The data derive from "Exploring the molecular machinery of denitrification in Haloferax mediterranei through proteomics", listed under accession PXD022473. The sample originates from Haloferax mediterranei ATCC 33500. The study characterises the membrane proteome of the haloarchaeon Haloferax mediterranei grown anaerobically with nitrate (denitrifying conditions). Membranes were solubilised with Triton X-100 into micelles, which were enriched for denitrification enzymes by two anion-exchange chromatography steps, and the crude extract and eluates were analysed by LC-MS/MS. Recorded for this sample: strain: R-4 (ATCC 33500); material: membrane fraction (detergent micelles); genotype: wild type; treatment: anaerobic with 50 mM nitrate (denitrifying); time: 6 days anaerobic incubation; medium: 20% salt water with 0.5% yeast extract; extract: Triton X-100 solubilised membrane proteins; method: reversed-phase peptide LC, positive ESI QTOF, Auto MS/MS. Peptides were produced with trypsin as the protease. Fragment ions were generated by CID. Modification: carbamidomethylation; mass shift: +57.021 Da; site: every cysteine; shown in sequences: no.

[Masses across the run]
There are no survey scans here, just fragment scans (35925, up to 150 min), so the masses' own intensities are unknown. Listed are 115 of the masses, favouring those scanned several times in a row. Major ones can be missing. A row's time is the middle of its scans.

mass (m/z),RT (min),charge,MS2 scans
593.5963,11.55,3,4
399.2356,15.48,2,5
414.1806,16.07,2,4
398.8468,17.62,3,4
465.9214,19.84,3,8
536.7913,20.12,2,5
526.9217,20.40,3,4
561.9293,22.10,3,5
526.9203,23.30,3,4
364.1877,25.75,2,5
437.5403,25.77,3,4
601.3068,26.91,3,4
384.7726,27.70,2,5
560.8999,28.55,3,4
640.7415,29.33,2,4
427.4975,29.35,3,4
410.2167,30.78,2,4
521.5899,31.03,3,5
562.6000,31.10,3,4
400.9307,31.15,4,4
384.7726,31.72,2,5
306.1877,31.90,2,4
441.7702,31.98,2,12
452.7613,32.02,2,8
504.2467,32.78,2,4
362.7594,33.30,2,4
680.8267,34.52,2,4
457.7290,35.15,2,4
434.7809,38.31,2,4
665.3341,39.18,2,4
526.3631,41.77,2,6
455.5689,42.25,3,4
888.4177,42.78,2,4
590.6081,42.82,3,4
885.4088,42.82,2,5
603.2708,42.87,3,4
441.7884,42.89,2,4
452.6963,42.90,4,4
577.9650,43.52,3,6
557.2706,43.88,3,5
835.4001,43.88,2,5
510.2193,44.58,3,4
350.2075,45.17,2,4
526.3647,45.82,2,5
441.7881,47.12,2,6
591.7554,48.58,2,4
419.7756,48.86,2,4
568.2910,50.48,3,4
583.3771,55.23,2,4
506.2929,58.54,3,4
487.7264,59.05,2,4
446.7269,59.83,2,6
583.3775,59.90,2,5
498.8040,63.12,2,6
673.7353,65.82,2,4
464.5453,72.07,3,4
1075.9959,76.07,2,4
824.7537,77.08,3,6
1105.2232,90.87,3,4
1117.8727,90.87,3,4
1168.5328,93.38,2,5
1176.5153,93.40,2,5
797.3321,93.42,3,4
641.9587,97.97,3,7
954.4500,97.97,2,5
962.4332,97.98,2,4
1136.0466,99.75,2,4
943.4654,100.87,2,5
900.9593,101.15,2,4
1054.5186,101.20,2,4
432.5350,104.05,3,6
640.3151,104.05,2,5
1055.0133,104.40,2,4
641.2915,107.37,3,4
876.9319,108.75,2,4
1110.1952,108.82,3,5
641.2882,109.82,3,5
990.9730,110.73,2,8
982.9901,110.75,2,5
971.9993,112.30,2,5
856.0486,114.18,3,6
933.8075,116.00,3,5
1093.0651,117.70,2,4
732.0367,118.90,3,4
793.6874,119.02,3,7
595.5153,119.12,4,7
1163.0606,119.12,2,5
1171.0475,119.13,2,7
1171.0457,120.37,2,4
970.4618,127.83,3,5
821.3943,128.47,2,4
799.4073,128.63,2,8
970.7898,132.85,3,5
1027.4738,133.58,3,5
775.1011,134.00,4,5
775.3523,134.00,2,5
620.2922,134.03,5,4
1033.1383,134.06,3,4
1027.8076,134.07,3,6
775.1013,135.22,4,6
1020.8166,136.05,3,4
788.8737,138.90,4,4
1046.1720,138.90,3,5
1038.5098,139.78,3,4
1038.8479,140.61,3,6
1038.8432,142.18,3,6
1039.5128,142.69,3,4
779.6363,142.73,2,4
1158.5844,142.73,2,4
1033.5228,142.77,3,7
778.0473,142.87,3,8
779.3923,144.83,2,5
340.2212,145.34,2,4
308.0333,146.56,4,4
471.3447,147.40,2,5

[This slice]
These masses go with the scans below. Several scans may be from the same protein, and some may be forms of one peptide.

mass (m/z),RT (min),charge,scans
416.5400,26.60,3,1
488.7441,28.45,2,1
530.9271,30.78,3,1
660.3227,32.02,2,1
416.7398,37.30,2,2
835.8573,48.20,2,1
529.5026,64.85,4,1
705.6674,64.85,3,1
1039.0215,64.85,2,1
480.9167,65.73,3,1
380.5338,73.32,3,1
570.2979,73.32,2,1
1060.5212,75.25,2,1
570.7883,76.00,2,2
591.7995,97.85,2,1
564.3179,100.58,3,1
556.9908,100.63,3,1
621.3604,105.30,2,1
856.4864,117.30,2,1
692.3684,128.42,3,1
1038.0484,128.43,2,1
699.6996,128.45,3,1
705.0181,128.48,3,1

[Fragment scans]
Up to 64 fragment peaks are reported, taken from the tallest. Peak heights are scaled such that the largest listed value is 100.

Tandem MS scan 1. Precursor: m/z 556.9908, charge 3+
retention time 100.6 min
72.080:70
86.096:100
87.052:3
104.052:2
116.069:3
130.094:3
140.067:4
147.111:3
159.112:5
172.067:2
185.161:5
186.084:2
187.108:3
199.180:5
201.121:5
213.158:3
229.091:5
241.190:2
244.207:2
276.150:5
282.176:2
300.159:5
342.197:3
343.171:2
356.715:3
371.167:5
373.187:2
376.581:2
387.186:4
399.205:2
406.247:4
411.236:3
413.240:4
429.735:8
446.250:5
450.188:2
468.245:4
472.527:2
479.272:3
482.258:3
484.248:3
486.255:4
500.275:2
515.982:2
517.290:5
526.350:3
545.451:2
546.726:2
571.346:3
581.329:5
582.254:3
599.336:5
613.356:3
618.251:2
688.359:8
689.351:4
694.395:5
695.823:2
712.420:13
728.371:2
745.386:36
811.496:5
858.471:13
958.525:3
Best match: VSLADLIVLGGNAAVEK - 0.99
Fragment assignments:
  86.096 immonium L/I
  72.080 immonium V
  745.386 y8
  858.471 y9
  712.420 b7
  688.359 y7
  429.735 y9++
  581.329 b6-H2O
  599.336 b6
  811.496 b8
  229.091 internal GGN
  276.150 y2
  517.290 y5
  159.112 a2
  201.121 internal SL
  486.255 b5
  387.186 internal SLAD
  413.240 internal LADL
  468.245 b5-H2O
  187.108 b2
  213.158 internal IV
  479.272 y10++
  571.346 a6
  147.111 y1
  500.275 y5-NH3
  728.371 y8-NH3

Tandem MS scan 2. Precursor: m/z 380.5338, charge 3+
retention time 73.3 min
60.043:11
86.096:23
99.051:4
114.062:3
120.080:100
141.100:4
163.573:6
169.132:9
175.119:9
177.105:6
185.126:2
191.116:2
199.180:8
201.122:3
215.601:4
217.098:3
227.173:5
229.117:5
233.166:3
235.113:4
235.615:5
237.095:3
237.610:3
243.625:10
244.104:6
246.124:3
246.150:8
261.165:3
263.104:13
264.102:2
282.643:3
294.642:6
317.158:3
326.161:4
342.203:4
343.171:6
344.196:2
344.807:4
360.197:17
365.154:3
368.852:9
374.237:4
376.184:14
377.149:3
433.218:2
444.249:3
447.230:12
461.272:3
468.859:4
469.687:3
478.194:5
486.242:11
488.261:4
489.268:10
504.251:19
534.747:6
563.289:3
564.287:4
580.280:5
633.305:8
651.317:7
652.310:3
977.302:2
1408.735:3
Best match: FDLIFGSNAR - 0.99
Fragment assignments:
  120.080 immonium F
  86.096 immonium L/I
  504.251 y5
  360.197 y3
  376.184 b3
  263.104 b2
  447.230 y4
  60.043 immonium S
  486.242 y5-H2O
  243.625 y5-H2O++
  489.268 b4
  175.119 y1
  199.180 internal LI-CO
  633.305 y6-H2O
  651.317 y6
  343.171 y3-NH3
  229.117 internal DL
  227.173 internal LI
  342.203 internal DLI
  326.161 y6++
  317.158 y6-H2O++
  461.272 a4
  201.122 internal DL-CO

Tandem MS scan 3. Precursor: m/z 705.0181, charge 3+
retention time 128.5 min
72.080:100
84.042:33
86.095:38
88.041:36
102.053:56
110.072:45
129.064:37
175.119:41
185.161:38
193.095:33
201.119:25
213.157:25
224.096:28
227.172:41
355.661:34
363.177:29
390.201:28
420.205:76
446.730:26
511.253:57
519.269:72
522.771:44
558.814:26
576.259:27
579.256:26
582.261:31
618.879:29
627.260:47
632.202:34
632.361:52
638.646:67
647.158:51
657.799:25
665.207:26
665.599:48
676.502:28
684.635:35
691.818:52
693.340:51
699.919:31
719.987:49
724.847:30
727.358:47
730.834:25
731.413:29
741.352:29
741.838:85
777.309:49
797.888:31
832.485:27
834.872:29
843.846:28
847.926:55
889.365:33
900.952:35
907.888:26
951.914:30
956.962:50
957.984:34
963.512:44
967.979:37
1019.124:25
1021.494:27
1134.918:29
Best match: AELLNLTVEEMTVLVGGMR with a calcium ion in place of two protons (+37.947 Da) (unlocalised) - 0.90
Fragment assignments:
  72.080 immonium V
  420.205 y4
  519.269 y5
  632.361 y6
  963.512 y9
  175.119 y1
  86.095 immonium L/I
  731.413 y7
  363.177 y3
  832.485 y8
  1021.494 b9

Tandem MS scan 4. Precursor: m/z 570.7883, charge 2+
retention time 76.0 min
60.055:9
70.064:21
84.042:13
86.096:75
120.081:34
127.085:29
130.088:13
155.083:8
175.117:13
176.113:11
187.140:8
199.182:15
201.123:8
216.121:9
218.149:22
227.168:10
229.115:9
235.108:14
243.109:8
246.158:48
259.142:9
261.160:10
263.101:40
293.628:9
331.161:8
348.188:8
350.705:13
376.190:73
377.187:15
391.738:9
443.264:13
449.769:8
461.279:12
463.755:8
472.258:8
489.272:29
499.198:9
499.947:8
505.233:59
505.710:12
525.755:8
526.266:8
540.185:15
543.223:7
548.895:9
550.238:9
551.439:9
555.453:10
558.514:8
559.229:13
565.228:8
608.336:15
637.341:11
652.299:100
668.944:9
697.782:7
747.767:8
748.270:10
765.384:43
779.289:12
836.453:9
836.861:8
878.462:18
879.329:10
Relative to scan 2, the neutral mass is about 0.98 Da heavier. The peaks in common include that scan's b2, b3, b4 and y1. Moved by the same mass: scan 2's y5 to 505.233, y6 to 652.299.
Best match: FDLIFGSN[+0.9840]AR - 0.98
Fragment assignments:
  652.299 y6
  86.096 immonium L/I
  376.190 b3
  505.233 y5
  246.158 y2
  765.384 y7
  263.101 b2
  120.081 immonium F
  489.272 b4
  878.462 y8
  235.108 a2
  175.117 y1
  261.160 internal IF
  229.115 internal DL
  348.188 a3
  201.123 internal DL-CO

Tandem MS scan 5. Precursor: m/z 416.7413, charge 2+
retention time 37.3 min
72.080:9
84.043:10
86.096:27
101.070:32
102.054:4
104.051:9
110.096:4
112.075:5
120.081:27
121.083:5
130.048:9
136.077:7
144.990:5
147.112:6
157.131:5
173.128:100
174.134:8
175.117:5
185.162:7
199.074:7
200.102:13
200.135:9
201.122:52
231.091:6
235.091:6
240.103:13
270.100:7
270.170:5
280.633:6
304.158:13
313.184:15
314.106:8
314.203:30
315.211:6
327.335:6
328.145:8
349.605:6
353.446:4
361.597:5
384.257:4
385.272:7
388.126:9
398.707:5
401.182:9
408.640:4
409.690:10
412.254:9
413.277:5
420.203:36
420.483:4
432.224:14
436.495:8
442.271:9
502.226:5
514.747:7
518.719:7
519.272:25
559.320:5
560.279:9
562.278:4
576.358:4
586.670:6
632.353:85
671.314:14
Relative to scan 3, the neutral mass is about 1280.56 Da lighter. Shared peaks include that scan's y1, y4, y5 and y6.
Best match: TVLVGGMR - 0.90
Fragment assignments:
  173.128 a2
  632.353 y6
  201.122 b2
  420.203 y4
  314.203 b3
  86.096 immonium L/I
  519.272 y5
  72.080 immonium V
  104.051 immonium M
  175.117 y1
  413.277 b4

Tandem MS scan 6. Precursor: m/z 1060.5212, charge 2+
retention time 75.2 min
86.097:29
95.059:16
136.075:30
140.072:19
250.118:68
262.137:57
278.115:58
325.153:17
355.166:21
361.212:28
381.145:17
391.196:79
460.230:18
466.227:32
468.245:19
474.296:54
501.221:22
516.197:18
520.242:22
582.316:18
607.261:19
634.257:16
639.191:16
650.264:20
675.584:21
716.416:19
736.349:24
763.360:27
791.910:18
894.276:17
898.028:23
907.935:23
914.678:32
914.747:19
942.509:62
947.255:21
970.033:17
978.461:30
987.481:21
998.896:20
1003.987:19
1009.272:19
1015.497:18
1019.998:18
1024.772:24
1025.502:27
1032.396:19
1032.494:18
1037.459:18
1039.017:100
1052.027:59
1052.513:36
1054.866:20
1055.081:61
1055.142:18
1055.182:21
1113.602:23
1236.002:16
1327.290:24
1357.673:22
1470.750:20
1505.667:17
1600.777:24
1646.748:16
Best match: NYIESGVDEK[+43.0058]PEELLVDK - 0.90
Fragment assignments:
  391.196 b3
  250.118 a2
  942.509 y8
  1052.027 precursor-NH3++
  278.115 b2
  262.137 y2
  474.296 y4
  978.461 b17-H2O++
  136.075 immonium Y
  86.097 immonium L/I
  361.212 y3
  763.360 b7
  1600.777 y14
  1113.602 y9
  520.242 b4
  1357.673 y11
  987.481 b17++
  607.261 b5
  716.416 y6
  791.910 y14-H2O++
  1646.748 b14

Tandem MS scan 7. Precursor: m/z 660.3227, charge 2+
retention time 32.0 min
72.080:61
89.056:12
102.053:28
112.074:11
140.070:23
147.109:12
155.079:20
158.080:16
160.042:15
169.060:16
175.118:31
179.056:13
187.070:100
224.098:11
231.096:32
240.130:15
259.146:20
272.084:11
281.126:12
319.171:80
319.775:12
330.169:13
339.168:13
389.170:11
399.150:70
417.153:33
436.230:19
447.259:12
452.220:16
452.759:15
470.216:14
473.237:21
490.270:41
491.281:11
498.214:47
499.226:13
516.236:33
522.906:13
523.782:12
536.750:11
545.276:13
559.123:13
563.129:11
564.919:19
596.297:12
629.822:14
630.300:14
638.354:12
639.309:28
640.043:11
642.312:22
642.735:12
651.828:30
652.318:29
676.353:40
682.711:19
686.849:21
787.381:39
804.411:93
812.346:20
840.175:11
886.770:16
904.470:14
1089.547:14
Best match: ETGEVQWK[+43.0058]GSR - 0.90
Fragment assignments:
  187.070 internal GE
  804.411 y6
  319.171 y3
  399.150 b4-H2O
  72.080 immonium V
  498.214 b5-H2O
  490.270 y4
  676.353 y5
  787.381 y6-NH3
  516.236 b5
  231.096 b2
  175.118 y1
  102.053 a1
  812.346 b7-H2O
  169.060 internal GE-H2O
  1089.547 y9
  545.276 y9++
  330.169 y5-NH3++

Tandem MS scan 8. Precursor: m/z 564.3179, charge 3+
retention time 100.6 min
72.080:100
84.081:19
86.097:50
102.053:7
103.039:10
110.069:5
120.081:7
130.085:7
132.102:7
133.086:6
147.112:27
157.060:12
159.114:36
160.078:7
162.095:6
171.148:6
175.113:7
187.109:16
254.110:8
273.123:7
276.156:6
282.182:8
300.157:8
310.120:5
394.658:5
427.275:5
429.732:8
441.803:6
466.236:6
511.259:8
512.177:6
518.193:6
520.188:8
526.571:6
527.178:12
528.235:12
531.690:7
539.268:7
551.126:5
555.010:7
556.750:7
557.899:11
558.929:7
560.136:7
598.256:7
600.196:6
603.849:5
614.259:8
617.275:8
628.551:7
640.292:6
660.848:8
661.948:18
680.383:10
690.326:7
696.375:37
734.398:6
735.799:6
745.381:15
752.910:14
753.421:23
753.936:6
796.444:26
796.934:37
Relative to scan 1, this peptide measures about 21.98 Da heavier. Recurring here: that scan's b2, y1, y2, y8 and y9++. Moved by the same mass: scan 1's b7 to 734.398.
Best match: VSLADLIVLGGNAAVEK with a sodium ion in place of a proton (+21.982 Da) (unlocalised) - 0.90
Fragment assignments:
  72.080 immonium V
  86.097 immonium L/I
  696.375 y14++
  159.114 a2
  147.112 y1
  796.444 y16++
  84.081 immonium K-NH3
  187.109 b2
  745.381 y8
  752.910 y15++
  282.182 b3-H2O
  429.732 y9++
  660.848 y13++
  130.085 y1-NH3
  102.053 immonium E
  734.398 b7
  276.156 y2

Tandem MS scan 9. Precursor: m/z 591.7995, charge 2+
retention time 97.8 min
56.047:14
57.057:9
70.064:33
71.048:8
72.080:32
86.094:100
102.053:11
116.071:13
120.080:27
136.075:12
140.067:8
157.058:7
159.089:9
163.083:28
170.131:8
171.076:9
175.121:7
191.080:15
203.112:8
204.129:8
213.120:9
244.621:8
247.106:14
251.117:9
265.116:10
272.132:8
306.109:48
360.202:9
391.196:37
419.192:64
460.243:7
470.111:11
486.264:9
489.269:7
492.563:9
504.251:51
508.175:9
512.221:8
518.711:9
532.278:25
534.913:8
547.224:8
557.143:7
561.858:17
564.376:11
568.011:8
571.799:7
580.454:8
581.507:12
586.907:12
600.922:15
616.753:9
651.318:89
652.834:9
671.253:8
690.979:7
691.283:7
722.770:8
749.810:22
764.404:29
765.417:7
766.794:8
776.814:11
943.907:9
Against scan 2, the neutral mass is about 43.00 Da heavier. Shared peaks include scan 2's y1, y3, y5 and y6. Shifted by that mass: that scan's b2 to 306.109, b3 to 419.192, b4 to 532.278.
Best match: [+43.0058]-FDLIFGSNAR - 0.90
Fragment assignments:
  86.094 immonium L/I
  651.318 y6
  419.192 b3
  504.251 y5
  306.109 b2
  391.196 a3
  764.404 y7
  120.080 immonium F
  532.278 b4
  191.080 b1
  360.202 y3
  175.121 y1
  489.269 internal DLIF

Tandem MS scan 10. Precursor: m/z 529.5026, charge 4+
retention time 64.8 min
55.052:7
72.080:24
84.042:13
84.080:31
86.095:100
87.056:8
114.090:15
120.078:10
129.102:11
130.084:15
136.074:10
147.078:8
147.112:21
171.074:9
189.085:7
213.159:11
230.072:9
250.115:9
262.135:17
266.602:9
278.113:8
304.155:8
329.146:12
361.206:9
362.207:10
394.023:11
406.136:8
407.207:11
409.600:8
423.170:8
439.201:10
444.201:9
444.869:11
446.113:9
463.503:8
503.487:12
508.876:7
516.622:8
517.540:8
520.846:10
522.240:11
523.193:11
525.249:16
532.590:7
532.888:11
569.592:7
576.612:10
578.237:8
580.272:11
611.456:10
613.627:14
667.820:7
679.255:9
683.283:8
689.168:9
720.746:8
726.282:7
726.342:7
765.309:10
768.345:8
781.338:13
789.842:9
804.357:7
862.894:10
Best match: NYIESGVDEKPEELLVDK with a calcium ion in place of two protons (+37.947 Da) (unlocalised) - 0.40
Fragment assignments:
  86.095 immonium L/I
  84.080 immonium K-NH3
  72.080 immonium V
  147.112 y1
  262.135 y2
  525.249 precursor-NH3++++
  130.084 y1-NH3
  129.102 y1-H2O
  862.894 y15++
  136.074 immonium Y
  361.206 y3
  250.115 a2
  578.237 b10-H2O++
  278.113 b2
  87.056 a1
  532.590 y14+++
  667.820 y11-H2O++
  726.342 y12++

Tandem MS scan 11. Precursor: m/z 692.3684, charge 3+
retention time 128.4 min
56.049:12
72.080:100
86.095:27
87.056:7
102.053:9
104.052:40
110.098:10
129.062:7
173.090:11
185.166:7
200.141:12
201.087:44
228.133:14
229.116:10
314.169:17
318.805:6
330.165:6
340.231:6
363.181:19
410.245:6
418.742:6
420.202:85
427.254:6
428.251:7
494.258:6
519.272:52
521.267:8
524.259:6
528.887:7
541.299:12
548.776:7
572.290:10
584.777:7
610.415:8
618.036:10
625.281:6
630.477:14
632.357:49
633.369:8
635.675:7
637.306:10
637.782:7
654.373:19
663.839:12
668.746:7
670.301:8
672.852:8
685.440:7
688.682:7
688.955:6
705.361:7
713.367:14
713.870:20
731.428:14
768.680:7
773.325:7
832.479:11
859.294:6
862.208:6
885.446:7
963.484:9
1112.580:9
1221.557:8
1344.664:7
Against scan 3, this peptide measures about 37.95 Da lighter. Shared peaks include scan 3's y3, y4, y5, y6, y7 and y8.
Best match: AELLNLTVEEMTVLVGGMR - 0.99
Fragment assignments:
  72.080 immonium V
  420.202 y4
  519.272 y5
  632.357 y6
  201.087 b2
  104.052 immonium M
  86.095 immonium L/I
  654.373 b6
  363.181 y3
  314.169 b3
  228.133 internal LN
  731.428 y7
  541.299 b5
  200.141 internal LN-CO
  832.479 y8
  173.090 a2
  229.116 internal VE
  1112.580 b10
  428.251 internal NLTV
  1344.664 b12
  87.056 immonium N
  427.254 b4
  330.165 internal TVE

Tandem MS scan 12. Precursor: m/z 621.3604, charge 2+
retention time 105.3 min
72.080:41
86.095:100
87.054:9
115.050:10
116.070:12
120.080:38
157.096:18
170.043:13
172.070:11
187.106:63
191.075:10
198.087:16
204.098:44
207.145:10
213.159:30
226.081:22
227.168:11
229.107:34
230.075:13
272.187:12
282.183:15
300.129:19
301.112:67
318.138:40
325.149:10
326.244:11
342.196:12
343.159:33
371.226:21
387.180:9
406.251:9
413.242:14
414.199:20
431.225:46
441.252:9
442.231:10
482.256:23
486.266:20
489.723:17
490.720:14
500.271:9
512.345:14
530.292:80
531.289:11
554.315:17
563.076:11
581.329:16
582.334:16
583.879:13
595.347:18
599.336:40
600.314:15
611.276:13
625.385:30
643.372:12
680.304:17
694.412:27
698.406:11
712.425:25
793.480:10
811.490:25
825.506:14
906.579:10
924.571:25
Relative to scan 1, the neutral mass is about 427.24 Da lighter. Shared peaks include scan 1's b2, b6, b7 and b8. Moved by the same mass: that scan's y8 to 318.138 (y4 here), y9 to 431.225 (y5 here).
Best match: VSLADLIVLGGNA - 0.99
Fragment assignments:
  86.095 immonium L/I
  530.292 y6
  301.112 y4-NH3
  187.106 b2
  431.225 y5
  204.098 y2
  72.080 immonium V
  318.138 y4
  599.336 b6
  213.159 internal IV
  694.412 b7-H2O
  811.490 b8
  712.425 b7
  924.571 b9
  371.226 b4
  414.199 y5-NH3
  300.129 y4-H2O
  581.329 b6-H2O
  282.183 b3-H2O
  643.372 y7
  326.244 internal LIV
  172.070 internal GN
  115.050 internal GG
  793.480 b8-H2O
  87.054 immonium N

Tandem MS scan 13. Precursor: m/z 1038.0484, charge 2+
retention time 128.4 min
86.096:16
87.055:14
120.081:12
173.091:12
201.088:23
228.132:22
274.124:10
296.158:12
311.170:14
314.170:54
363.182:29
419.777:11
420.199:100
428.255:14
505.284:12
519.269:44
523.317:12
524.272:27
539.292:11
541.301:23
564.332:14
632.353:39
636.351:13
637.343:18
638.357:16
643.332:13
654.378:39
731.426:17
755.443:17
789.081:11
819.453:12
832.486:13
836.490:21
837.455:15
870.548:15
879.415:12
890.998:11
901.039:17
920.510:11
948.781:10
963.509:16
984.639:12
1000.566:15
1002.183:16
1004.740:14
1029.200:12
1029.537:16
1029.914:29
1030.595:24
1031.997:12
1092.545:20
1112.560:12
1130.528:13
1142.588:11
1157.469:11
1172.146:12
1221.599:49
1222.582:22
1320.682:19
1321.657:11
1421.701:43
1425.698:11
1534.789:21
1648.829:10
The same neutral mass as scan 11, in a different charge state and at about the same time. Shared peaks include that scan's b5, b6, y3, y4, y5, y6, y7 and y8.
Best match: AELLNLTVEEMTVLVGGMR - 0.99
Fragment assignments:
  420.199 y4
  314.170 b3
  1221.599 y11
  519.269 y5
  1421.701 y13
  632.353 y6
  654.378 b6
  363.182 y3
  524.272 b5-NH3
  541.301 b5
  201.088 b2
  228.132 internal LN
  836.490 b8-H2O
  1534.789 y14
  1092.545 y10
  1320.682 y12
  755.443 b7
  731.426 y7
  963.509 y9
  1029.537 precursor-NH3++
  86.096 immonium L/I
  87.055 immonium N
  832.486 y8
  296.158 b3-H2O
  173.091 a2
  1648.829 y15

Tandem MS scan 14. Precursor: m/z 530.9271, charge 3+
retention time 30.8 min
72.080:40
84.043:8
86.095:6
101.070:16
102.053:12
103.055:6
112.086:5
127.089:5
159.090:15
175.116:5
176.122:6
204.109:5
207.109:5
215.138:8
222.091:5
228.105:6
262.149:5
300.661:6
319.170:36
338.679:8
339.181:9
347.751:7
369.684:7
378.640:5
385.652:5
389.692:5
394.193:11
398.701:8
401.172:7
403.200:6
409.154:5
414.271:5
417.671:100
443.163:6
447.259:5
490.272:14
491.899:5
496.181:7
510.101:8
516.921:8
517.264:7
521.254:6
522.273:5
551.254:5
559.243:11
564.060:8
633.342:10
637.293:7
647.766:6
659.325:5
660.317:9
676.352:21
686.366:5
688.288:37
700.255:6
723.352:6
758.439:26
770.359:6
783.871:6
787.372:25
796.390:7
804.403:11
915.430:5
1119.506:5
Compared with scan 7, this peptide measures about 271.13 Da heavier. Shared peaks include scan 7's y1, y3, y4, y5 and y6. Shifted by that mass: that scan's b5 to 787.372 (b7 here).
Best match: DRETGEVQWK[+43.0058]GSR - 0.90
Fragment assignments:
  72.080 immonium V
  688.288 b6
  319.170 y3
  787.372 b7
  676.352 y5
  101.070 immonium Q
  159.090 immonium W
  490.272 y4
  102.053 immonium E
  394.193 y6-NH3++
  804.403 y6
  559.243 b5
  660.317 y11++
  84.043 immonium E-H2O
  338.679 y5++
  401.172 b3
  659.325 y5-NH3
  262.149 y2
  915.430 b8
  175.116 y1
  112.086 immonium R-NH3
  551.254 b9++

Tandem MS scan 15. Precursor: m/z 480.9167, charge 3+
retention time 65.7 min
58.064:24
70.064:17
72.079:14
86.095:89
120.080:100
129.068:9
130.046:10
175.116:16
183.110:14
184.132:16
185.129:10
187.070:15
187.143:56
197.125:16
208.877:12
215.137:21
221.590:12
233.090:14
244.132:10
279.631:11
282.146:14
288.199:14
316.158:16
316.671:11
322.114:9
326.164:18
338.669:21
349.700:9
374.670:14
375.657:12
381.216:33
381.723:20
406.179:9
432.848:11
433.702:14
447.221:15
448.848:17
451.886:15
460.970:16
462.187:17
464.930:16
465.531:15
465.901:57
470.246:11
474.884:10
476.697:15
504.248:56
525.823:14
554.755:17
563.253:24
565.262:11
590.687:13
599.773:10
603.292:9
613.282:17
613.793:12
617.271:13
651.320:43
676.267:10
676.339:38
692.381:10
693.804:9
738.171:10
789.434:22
Best match: GSRFDLIFGSNAR isolated at M+1 - 0.50
Fragment assignments:
  120.080 immonium F
  86.095 immonium L/I
  504.248 y5
  651.320 y6
  676.339 b6
  563.253 b5
  789.434 b7
  338.669 b6++
  326.164 y6++
  175.116 y1
  447.221 y4

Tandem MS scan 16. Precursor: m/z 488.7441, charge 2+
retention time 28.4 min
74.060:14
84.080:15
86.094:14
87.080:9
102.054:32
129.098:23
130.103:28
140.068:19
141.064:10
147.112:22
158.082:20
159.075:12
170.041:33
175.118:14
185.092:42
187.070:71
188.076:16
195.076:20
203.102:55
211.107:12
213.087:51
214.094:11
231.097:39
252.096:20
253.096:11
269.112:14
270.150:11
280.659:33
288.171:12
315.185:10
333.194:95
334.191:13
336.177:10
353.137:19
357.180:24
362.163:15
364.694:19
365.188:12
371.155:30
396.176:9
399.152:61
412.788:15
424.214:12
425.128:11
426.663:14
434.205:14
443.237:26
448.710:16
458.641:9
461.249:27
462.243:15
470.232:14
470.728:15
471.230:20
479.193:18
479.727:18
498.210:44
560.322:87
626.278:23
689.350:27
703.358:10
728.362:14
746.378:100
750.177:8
Relative to scan 7, the neutral mass is about 343.16 Da lighter. The peaks in common include scan 7's b2. Moved by the same mass: that scan's y4 to 147.112 (y1 here), y5 to 333.194 (y2 here), y6 to 461.249 (y3 here), y9 to 746.378 (y6 here).
Best match: ETGEVQWK - 0.99
Fragment assignments:
  746.378 y6
  333.194 y2
  560.322 y4
  187.070 internal GE
  399.152 b4-H2O
  203.102 a2
  213.087 b2-H2O
  498.210 b5-H2O
  231.097 b2
  280.659 y4++
  102.054 a1
  461.249 y3
  689.350 y5
  443.237 y3-H2O
  626.278 b6-H2O
  147.112 y1
  364.694 y6-H2O++
  479.727 precursor-H2O++
  188.076 internal GE M+1
  84.080 immonium K-NH3
  728.362 y6-H2O
  74.060 immonium T
  159.075 internal TG
  365.188 y6-NH3++
  424.214 y7++
  141.064 internal TG-H2O
  336.177 y5-H2O++

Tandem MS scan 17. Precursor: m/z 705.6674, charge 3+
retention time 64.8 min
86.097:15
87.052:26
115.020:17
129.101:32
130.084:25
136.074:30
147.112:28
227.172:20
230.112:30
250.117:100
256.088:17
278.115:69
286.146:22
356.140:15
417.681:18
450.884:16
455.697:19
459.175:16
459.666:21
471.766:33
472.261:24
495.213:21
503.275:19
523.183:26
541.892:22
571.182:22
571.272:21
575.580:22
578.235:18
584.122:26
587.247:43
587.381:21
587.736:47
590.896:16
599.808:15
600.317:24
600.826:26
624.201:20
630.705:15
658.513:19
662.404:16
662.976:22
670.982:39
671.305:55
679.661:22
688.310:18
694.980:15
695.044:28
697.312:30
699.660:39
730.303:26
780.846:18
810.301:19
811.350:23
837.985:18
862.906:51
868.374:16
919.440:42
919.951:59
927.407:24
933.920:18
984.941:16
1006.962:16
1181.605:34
Best match: NYIESGVDEKPEELLVDK with a calcium ion in place of two protons (+37.947 Da) (unlocalised) - 0.30
Fragment assignments:
  250.117 a2
  278.115 b2
  862.906 y15++
  587.247 b10++
  919.440 y16++
  699.660 precursor-H2O+++
  471.766 y8++
  136.074 immonium Y
  147.112 y1
  130.084 y1-NH3
  587.381 y5
  578.235 b10-H2O++
  984.941 b17++
  86.097 immonium L/I

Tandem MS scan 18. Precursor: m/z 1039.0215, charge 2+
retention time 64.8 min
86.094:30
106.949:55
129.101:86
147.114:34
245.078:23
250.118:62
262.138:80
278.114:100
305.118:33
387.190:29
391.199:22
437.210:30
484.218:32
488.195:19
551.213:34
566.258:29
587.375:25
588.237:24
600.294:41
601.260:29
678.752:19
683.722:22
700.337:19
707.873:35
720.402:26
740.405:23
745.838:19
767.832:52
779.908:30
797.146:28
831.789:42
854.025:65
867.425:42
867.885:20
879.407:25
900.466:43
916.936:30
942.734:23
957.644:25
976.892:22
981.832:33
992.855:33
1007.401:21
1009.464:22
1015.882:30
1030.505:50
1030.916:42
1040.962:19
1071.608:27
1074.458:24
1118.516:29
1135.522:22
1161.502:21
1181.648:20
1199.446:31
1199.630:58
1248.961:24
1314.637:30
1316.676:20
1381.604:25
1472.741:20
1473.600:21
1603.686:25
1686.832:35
Compared with scan 6, the neutral mass is about 43.00 Da lighter. Recurring here: scan 6's b2, b3 and y2.
Best match: NYIESGVDEKPEELLVDK - 0.90
Fragment assignments:
  278.114 b2
  129.101 y1-H2O
  262.138 y2
  250.118 a2
  1199.630 y10
  1030.505 precursor-NH3++
  900.466 y16++
  1686.832 y15
  147.114 y1
  86.094 immonium L/I
  1118.516 b10-NH3
  587.375 y5
  391.199 b3
  1135.522 b10
  1181.648 y10-H2O
  745.838 b13++

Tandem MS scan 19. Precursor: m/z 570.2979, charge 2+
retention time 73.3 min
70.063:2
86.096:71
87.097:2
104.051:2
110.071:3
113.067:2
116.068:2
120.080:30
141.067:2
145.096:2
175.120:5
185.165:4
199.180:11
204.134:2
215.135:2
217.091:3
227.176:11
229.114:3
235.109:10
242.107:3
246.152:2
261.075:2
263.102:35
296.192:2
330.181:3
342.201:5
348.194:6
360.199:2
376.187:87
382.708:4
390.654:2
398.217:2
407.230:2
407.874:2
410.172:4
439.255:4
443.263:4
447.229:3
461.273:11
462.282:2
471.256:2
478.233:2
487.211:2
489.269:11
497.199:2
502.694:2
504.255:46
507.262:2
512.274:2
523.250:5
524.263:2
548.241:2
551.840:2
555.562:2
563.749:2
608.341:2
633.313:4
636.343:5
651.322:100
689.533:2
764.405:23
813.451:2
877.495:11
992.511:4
The same neutral mass as scan 2, at another charge and at about the same time. Recurring here: scan 2's b2, b3, b4, y1, y3, y4, y5 and y6.
Best match: FDLIFGSNAR - 0.99
Fragment assignments:
  651.322 y6
  376.187 b3
  86.096 immonium L/I
  504.255 y5
  263.102 b2
  120.080 immonium F
  764.405 y7
  461.273 a4
  199.180 internal LI-CO
  877.495 y8
  227.176 internal LI
  489.269 b4
  235.109 a2
  348.194 a3
  175.120 y1
  636.343 b5
  342.201 internal DLI
  382.708 y7++
  633.313 y6-H2O
  439.255 y8++
  992.511 y9
  447.229 y4
  471.256 b4-H2O
  246.152 y2
  608.341 a5
  360.199 y3

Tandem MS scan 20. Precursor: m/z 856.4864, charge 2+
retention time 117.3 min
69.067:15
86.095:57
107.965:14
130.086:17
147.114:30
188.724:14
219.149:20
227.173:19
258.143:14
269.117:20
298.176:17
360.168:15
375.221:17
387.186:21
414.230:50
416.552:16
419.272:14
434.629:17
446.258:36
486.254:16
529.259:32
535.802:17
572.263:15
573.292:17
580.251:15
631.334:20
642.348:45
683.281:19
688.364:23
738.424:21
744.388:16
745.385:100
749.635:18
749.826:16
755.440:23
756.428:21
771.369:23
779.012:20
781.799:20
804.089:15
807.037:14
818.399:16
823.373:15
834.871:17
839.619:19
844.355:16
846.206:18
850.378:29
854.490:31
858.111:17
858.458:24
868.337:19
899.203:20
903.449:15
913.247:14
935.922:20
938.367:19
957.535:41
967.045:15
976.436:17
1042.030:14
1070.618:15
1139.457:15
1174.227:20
Relative to scan 1, this peptide measures about 43.01 Da heavier. The peaks in common include that scan's y1, y7, y8 and y9. Moved by the same mass: that scan's b5 to 529.259, b6 to 642.348, b7 to 755.440, b8 to 854.490.
Best match: [+43.0058]-VSLADLIVLGGNAAVEK - 0.90
Fragment assignments:
  745.385 y8
  86.095 immonium L/I
  414.230 b4
  642.348 b6
  957.535 y10
  446.258 y4
  529.259 b5
  854.490 b8
  147.114 y1
  858.458 y9
  688.364 y7
  755.440 b7
  387.186 internal SLAD
  631.334 y6
  227.173 internal LI
  130.086 y1-NH3
  375.221 y3
  1070.618 y11
  258.143 y2-H2O

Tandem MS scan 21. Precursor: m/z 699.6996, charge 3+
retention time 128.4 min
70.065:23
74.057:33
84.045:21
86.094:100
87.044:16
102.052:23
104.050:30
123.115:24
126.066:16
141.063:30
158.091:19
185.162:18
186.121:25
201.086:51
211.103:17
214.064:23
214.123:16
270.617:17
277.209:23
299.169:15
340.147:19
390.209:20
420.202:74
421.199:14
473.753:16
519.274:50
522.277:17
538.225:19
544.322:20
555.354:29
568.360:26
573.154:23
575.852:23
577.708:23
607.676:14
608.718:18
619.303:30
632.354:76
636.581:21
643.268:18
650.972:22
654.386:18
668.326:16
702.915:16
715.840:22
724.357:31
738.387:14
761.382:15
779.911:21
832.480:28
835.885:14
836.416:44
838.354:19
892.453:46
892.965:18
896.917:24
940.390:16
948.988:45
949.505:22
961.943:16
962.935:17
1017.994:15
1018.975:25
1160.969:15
Best match: AELLNLTVEEMTVLVGGMR with a sodium ion in place of a proton (+21.982 Da); the site is not settled - 0.40
Fragment assignments:
  86.094 immonium L/I
  632.354 y6
  420.202 y4
  201.086 b2
  519.274 y5
  892.453 y16++
  948.988 y17++
  104.050 immonium M
  832.480 y8
  84.045 immonium E-H2O
  158.091 y1-NH3
  654.386 b6
  473.753 y9-NH3++

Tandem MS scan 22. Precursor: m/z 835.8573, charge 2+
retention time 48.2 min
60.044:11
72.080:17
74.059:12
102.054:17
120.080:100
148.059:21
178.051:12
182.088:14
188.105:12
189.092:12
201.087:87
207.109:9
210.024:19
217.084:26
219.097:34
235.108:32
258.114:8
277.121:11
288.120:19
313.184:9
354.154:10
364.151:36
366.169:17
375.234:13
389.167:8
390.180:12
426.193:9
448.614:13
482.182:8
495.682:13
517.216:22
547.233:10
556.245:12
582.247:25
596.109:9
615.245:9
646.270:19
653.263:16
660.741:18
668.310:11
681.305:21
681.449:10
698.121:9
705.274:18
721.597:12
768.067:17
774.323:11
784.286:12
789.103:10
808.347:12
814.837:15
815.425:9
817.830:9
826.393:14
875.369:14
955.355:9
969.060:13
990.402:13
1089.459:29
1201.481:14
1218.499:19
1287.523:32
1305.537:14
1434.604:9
Best match: TDATQEQTDVESFEA - 0.99
Fragment assignments:
  120.080 immonium F
  201.087 y2-H2O
  364.151 internal ESF
  219.097 y2
  235.108 internal SF
  1287.523 b12-H2O
  1089.459 b10
  217.084 b2
  582.247 y5
  517.216 b5
  681.305 y6
  288.120 b3
  1218.499 b11
  646.270 b6
  72.080 immonium V
  366.169 y3
  102.054 immonium E
  1201.481 b11-NH3
  1305.537 b12
  875.369 b8
  990.402 b9
  74.059 a1
  60.044 immonium S
  774.323 b7
  1434.604 b13-H2O
  389.167 b4

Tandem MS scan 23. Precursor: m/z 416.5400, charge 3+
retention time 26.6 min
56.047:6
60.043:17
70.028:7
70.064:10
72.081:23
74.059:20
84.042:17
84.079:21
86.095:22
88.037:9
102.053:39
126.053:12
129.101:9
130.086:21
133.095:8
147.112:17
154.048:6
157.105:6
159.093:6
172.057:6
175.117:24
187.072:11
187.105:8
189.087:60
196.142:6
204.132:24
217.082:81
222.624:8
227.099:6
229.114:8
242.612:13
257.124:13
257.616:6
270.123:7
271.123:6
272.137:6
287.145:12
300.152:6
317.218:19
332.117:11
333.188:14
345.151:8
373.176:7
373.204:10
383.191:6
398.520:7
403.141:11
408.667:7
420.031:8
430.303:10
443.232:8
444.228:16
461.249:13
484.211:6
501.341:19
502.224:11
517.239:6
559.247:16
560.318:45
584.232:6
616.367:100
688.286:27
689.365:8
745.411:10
Against scan 16, the neutral mass is about 271.12 Da heavier. Recurring here: scan 16's y1, y2, y3, y4 and y5. Moved by the same mass: that scan's b2 to 502.224 (b4 here).
Best match: DRETGEVQWK - 0.99
Fragment assignments:
  560.318 y4
  688.286 b6
  72.081 immonium V
  130.086 y1-NH3
  74.059 y1++
  147.112 y1
  444.228 y3-NH3
  559.247 b5
  333.188 y2
  461.249 y3
  242.612 b4-H2O++
  502.224 b4
  129.101 y1-H2O
  689.365 y5
  373.176 a3
  484.211 b4-H2O
  272.137 b2
  271.123 b5-H2O++
  159.093 immonium W
Probable second peptide in the scan: SEDAILGK (2+), giving y2 204.132, b2 217.082, y3 317.218, b4 403.141, y4 430.303, y5 501.341, y6 616.367, y7 745.411

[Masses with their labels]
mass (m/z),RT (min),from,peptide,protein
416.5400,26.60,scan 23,DRETGEVQWK,perA
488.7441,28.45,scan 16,ETGEVQWK,perA
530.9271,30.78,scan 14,DRETGEVQWK[+43.0058]GSR,perA
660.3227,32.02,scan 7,ETGEVQWK[+43.0058]GSR,perA
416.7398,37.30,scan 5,TVLVGGMR,perA
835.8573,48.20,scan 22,TDATQEQTDVESFEA,perA
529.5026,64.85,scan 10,"NYIESGVDEKPEELLVDK and a calcium ion in place of two protons (+37.947 Da), position not fixed by the fragments (only a guess)","perA, if the peptide is right"
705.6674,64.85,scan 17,NYIESGVDEKPEELLVDK with a calcium ion in place of two protons (+37.947 Da); the site is not settled (only a guess),"perA, if the peptide is right"
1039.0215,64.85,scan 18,NYIESGVDEKPEELLVDK,perA
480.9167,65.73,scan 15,GSRFDLIFGSNAR isolated at M+1 (uncertain),"perA, if the peptide is right"
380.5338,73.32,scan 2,FDLIFGSNAR,perA
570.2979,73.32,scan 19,FDLIFGSNAR,perA
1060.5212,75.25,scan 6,NYIESGVDEK[+43.0058]PEELLVDK,perA
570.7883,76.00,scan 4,FDLIFGSN[+0.9840]AR,perA
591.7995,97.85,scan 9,[+43.0058]-FDLIFGSNAR,perA
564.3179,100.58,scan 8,"VSLADLIVLGGNAAVEK plus a sodium ion in place of a proton (+21.982 Da), site not determined",perA
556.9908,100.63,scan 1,VSLADLIVLGGNAAVEK,perA
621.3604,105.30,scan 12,VSLADLIVLGGNA,perA
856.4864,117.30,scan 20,[+43.0058]-VSLADLIVLGGNAAVEK,perA
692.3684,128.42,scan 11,AELLNLTVEEMTVLVGGMR,perA
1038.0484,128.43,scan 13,AELLNLTVEEMTVLVGGMR,perA
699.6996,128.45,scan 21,AELLNLTVEEMTVLVGGMR with a sodium ion in place of a proton (+21.982 Da) (unlocalised) (only a guess),"perA, if the peptide is right"
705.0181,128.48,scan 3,AELLNLTVEEMTVLVGGMR with a calcium ion in place of two protons (+37.947 Da) (unlocalised),perA

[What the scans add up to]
- Scans 1, 2, 3, 4, 5, 6, 7, 8, 9, 11, 12, 13, 14, 16, 18, 19, 20, 22 and 23: 11 peptides of Catalase-peroxidase (perA, I3R5Q4). These scans cover residues 511-527, 545-559, 569-605 and 655-677 of its 714 residues. Scans 10, 15, 17 and 21 may belong here too.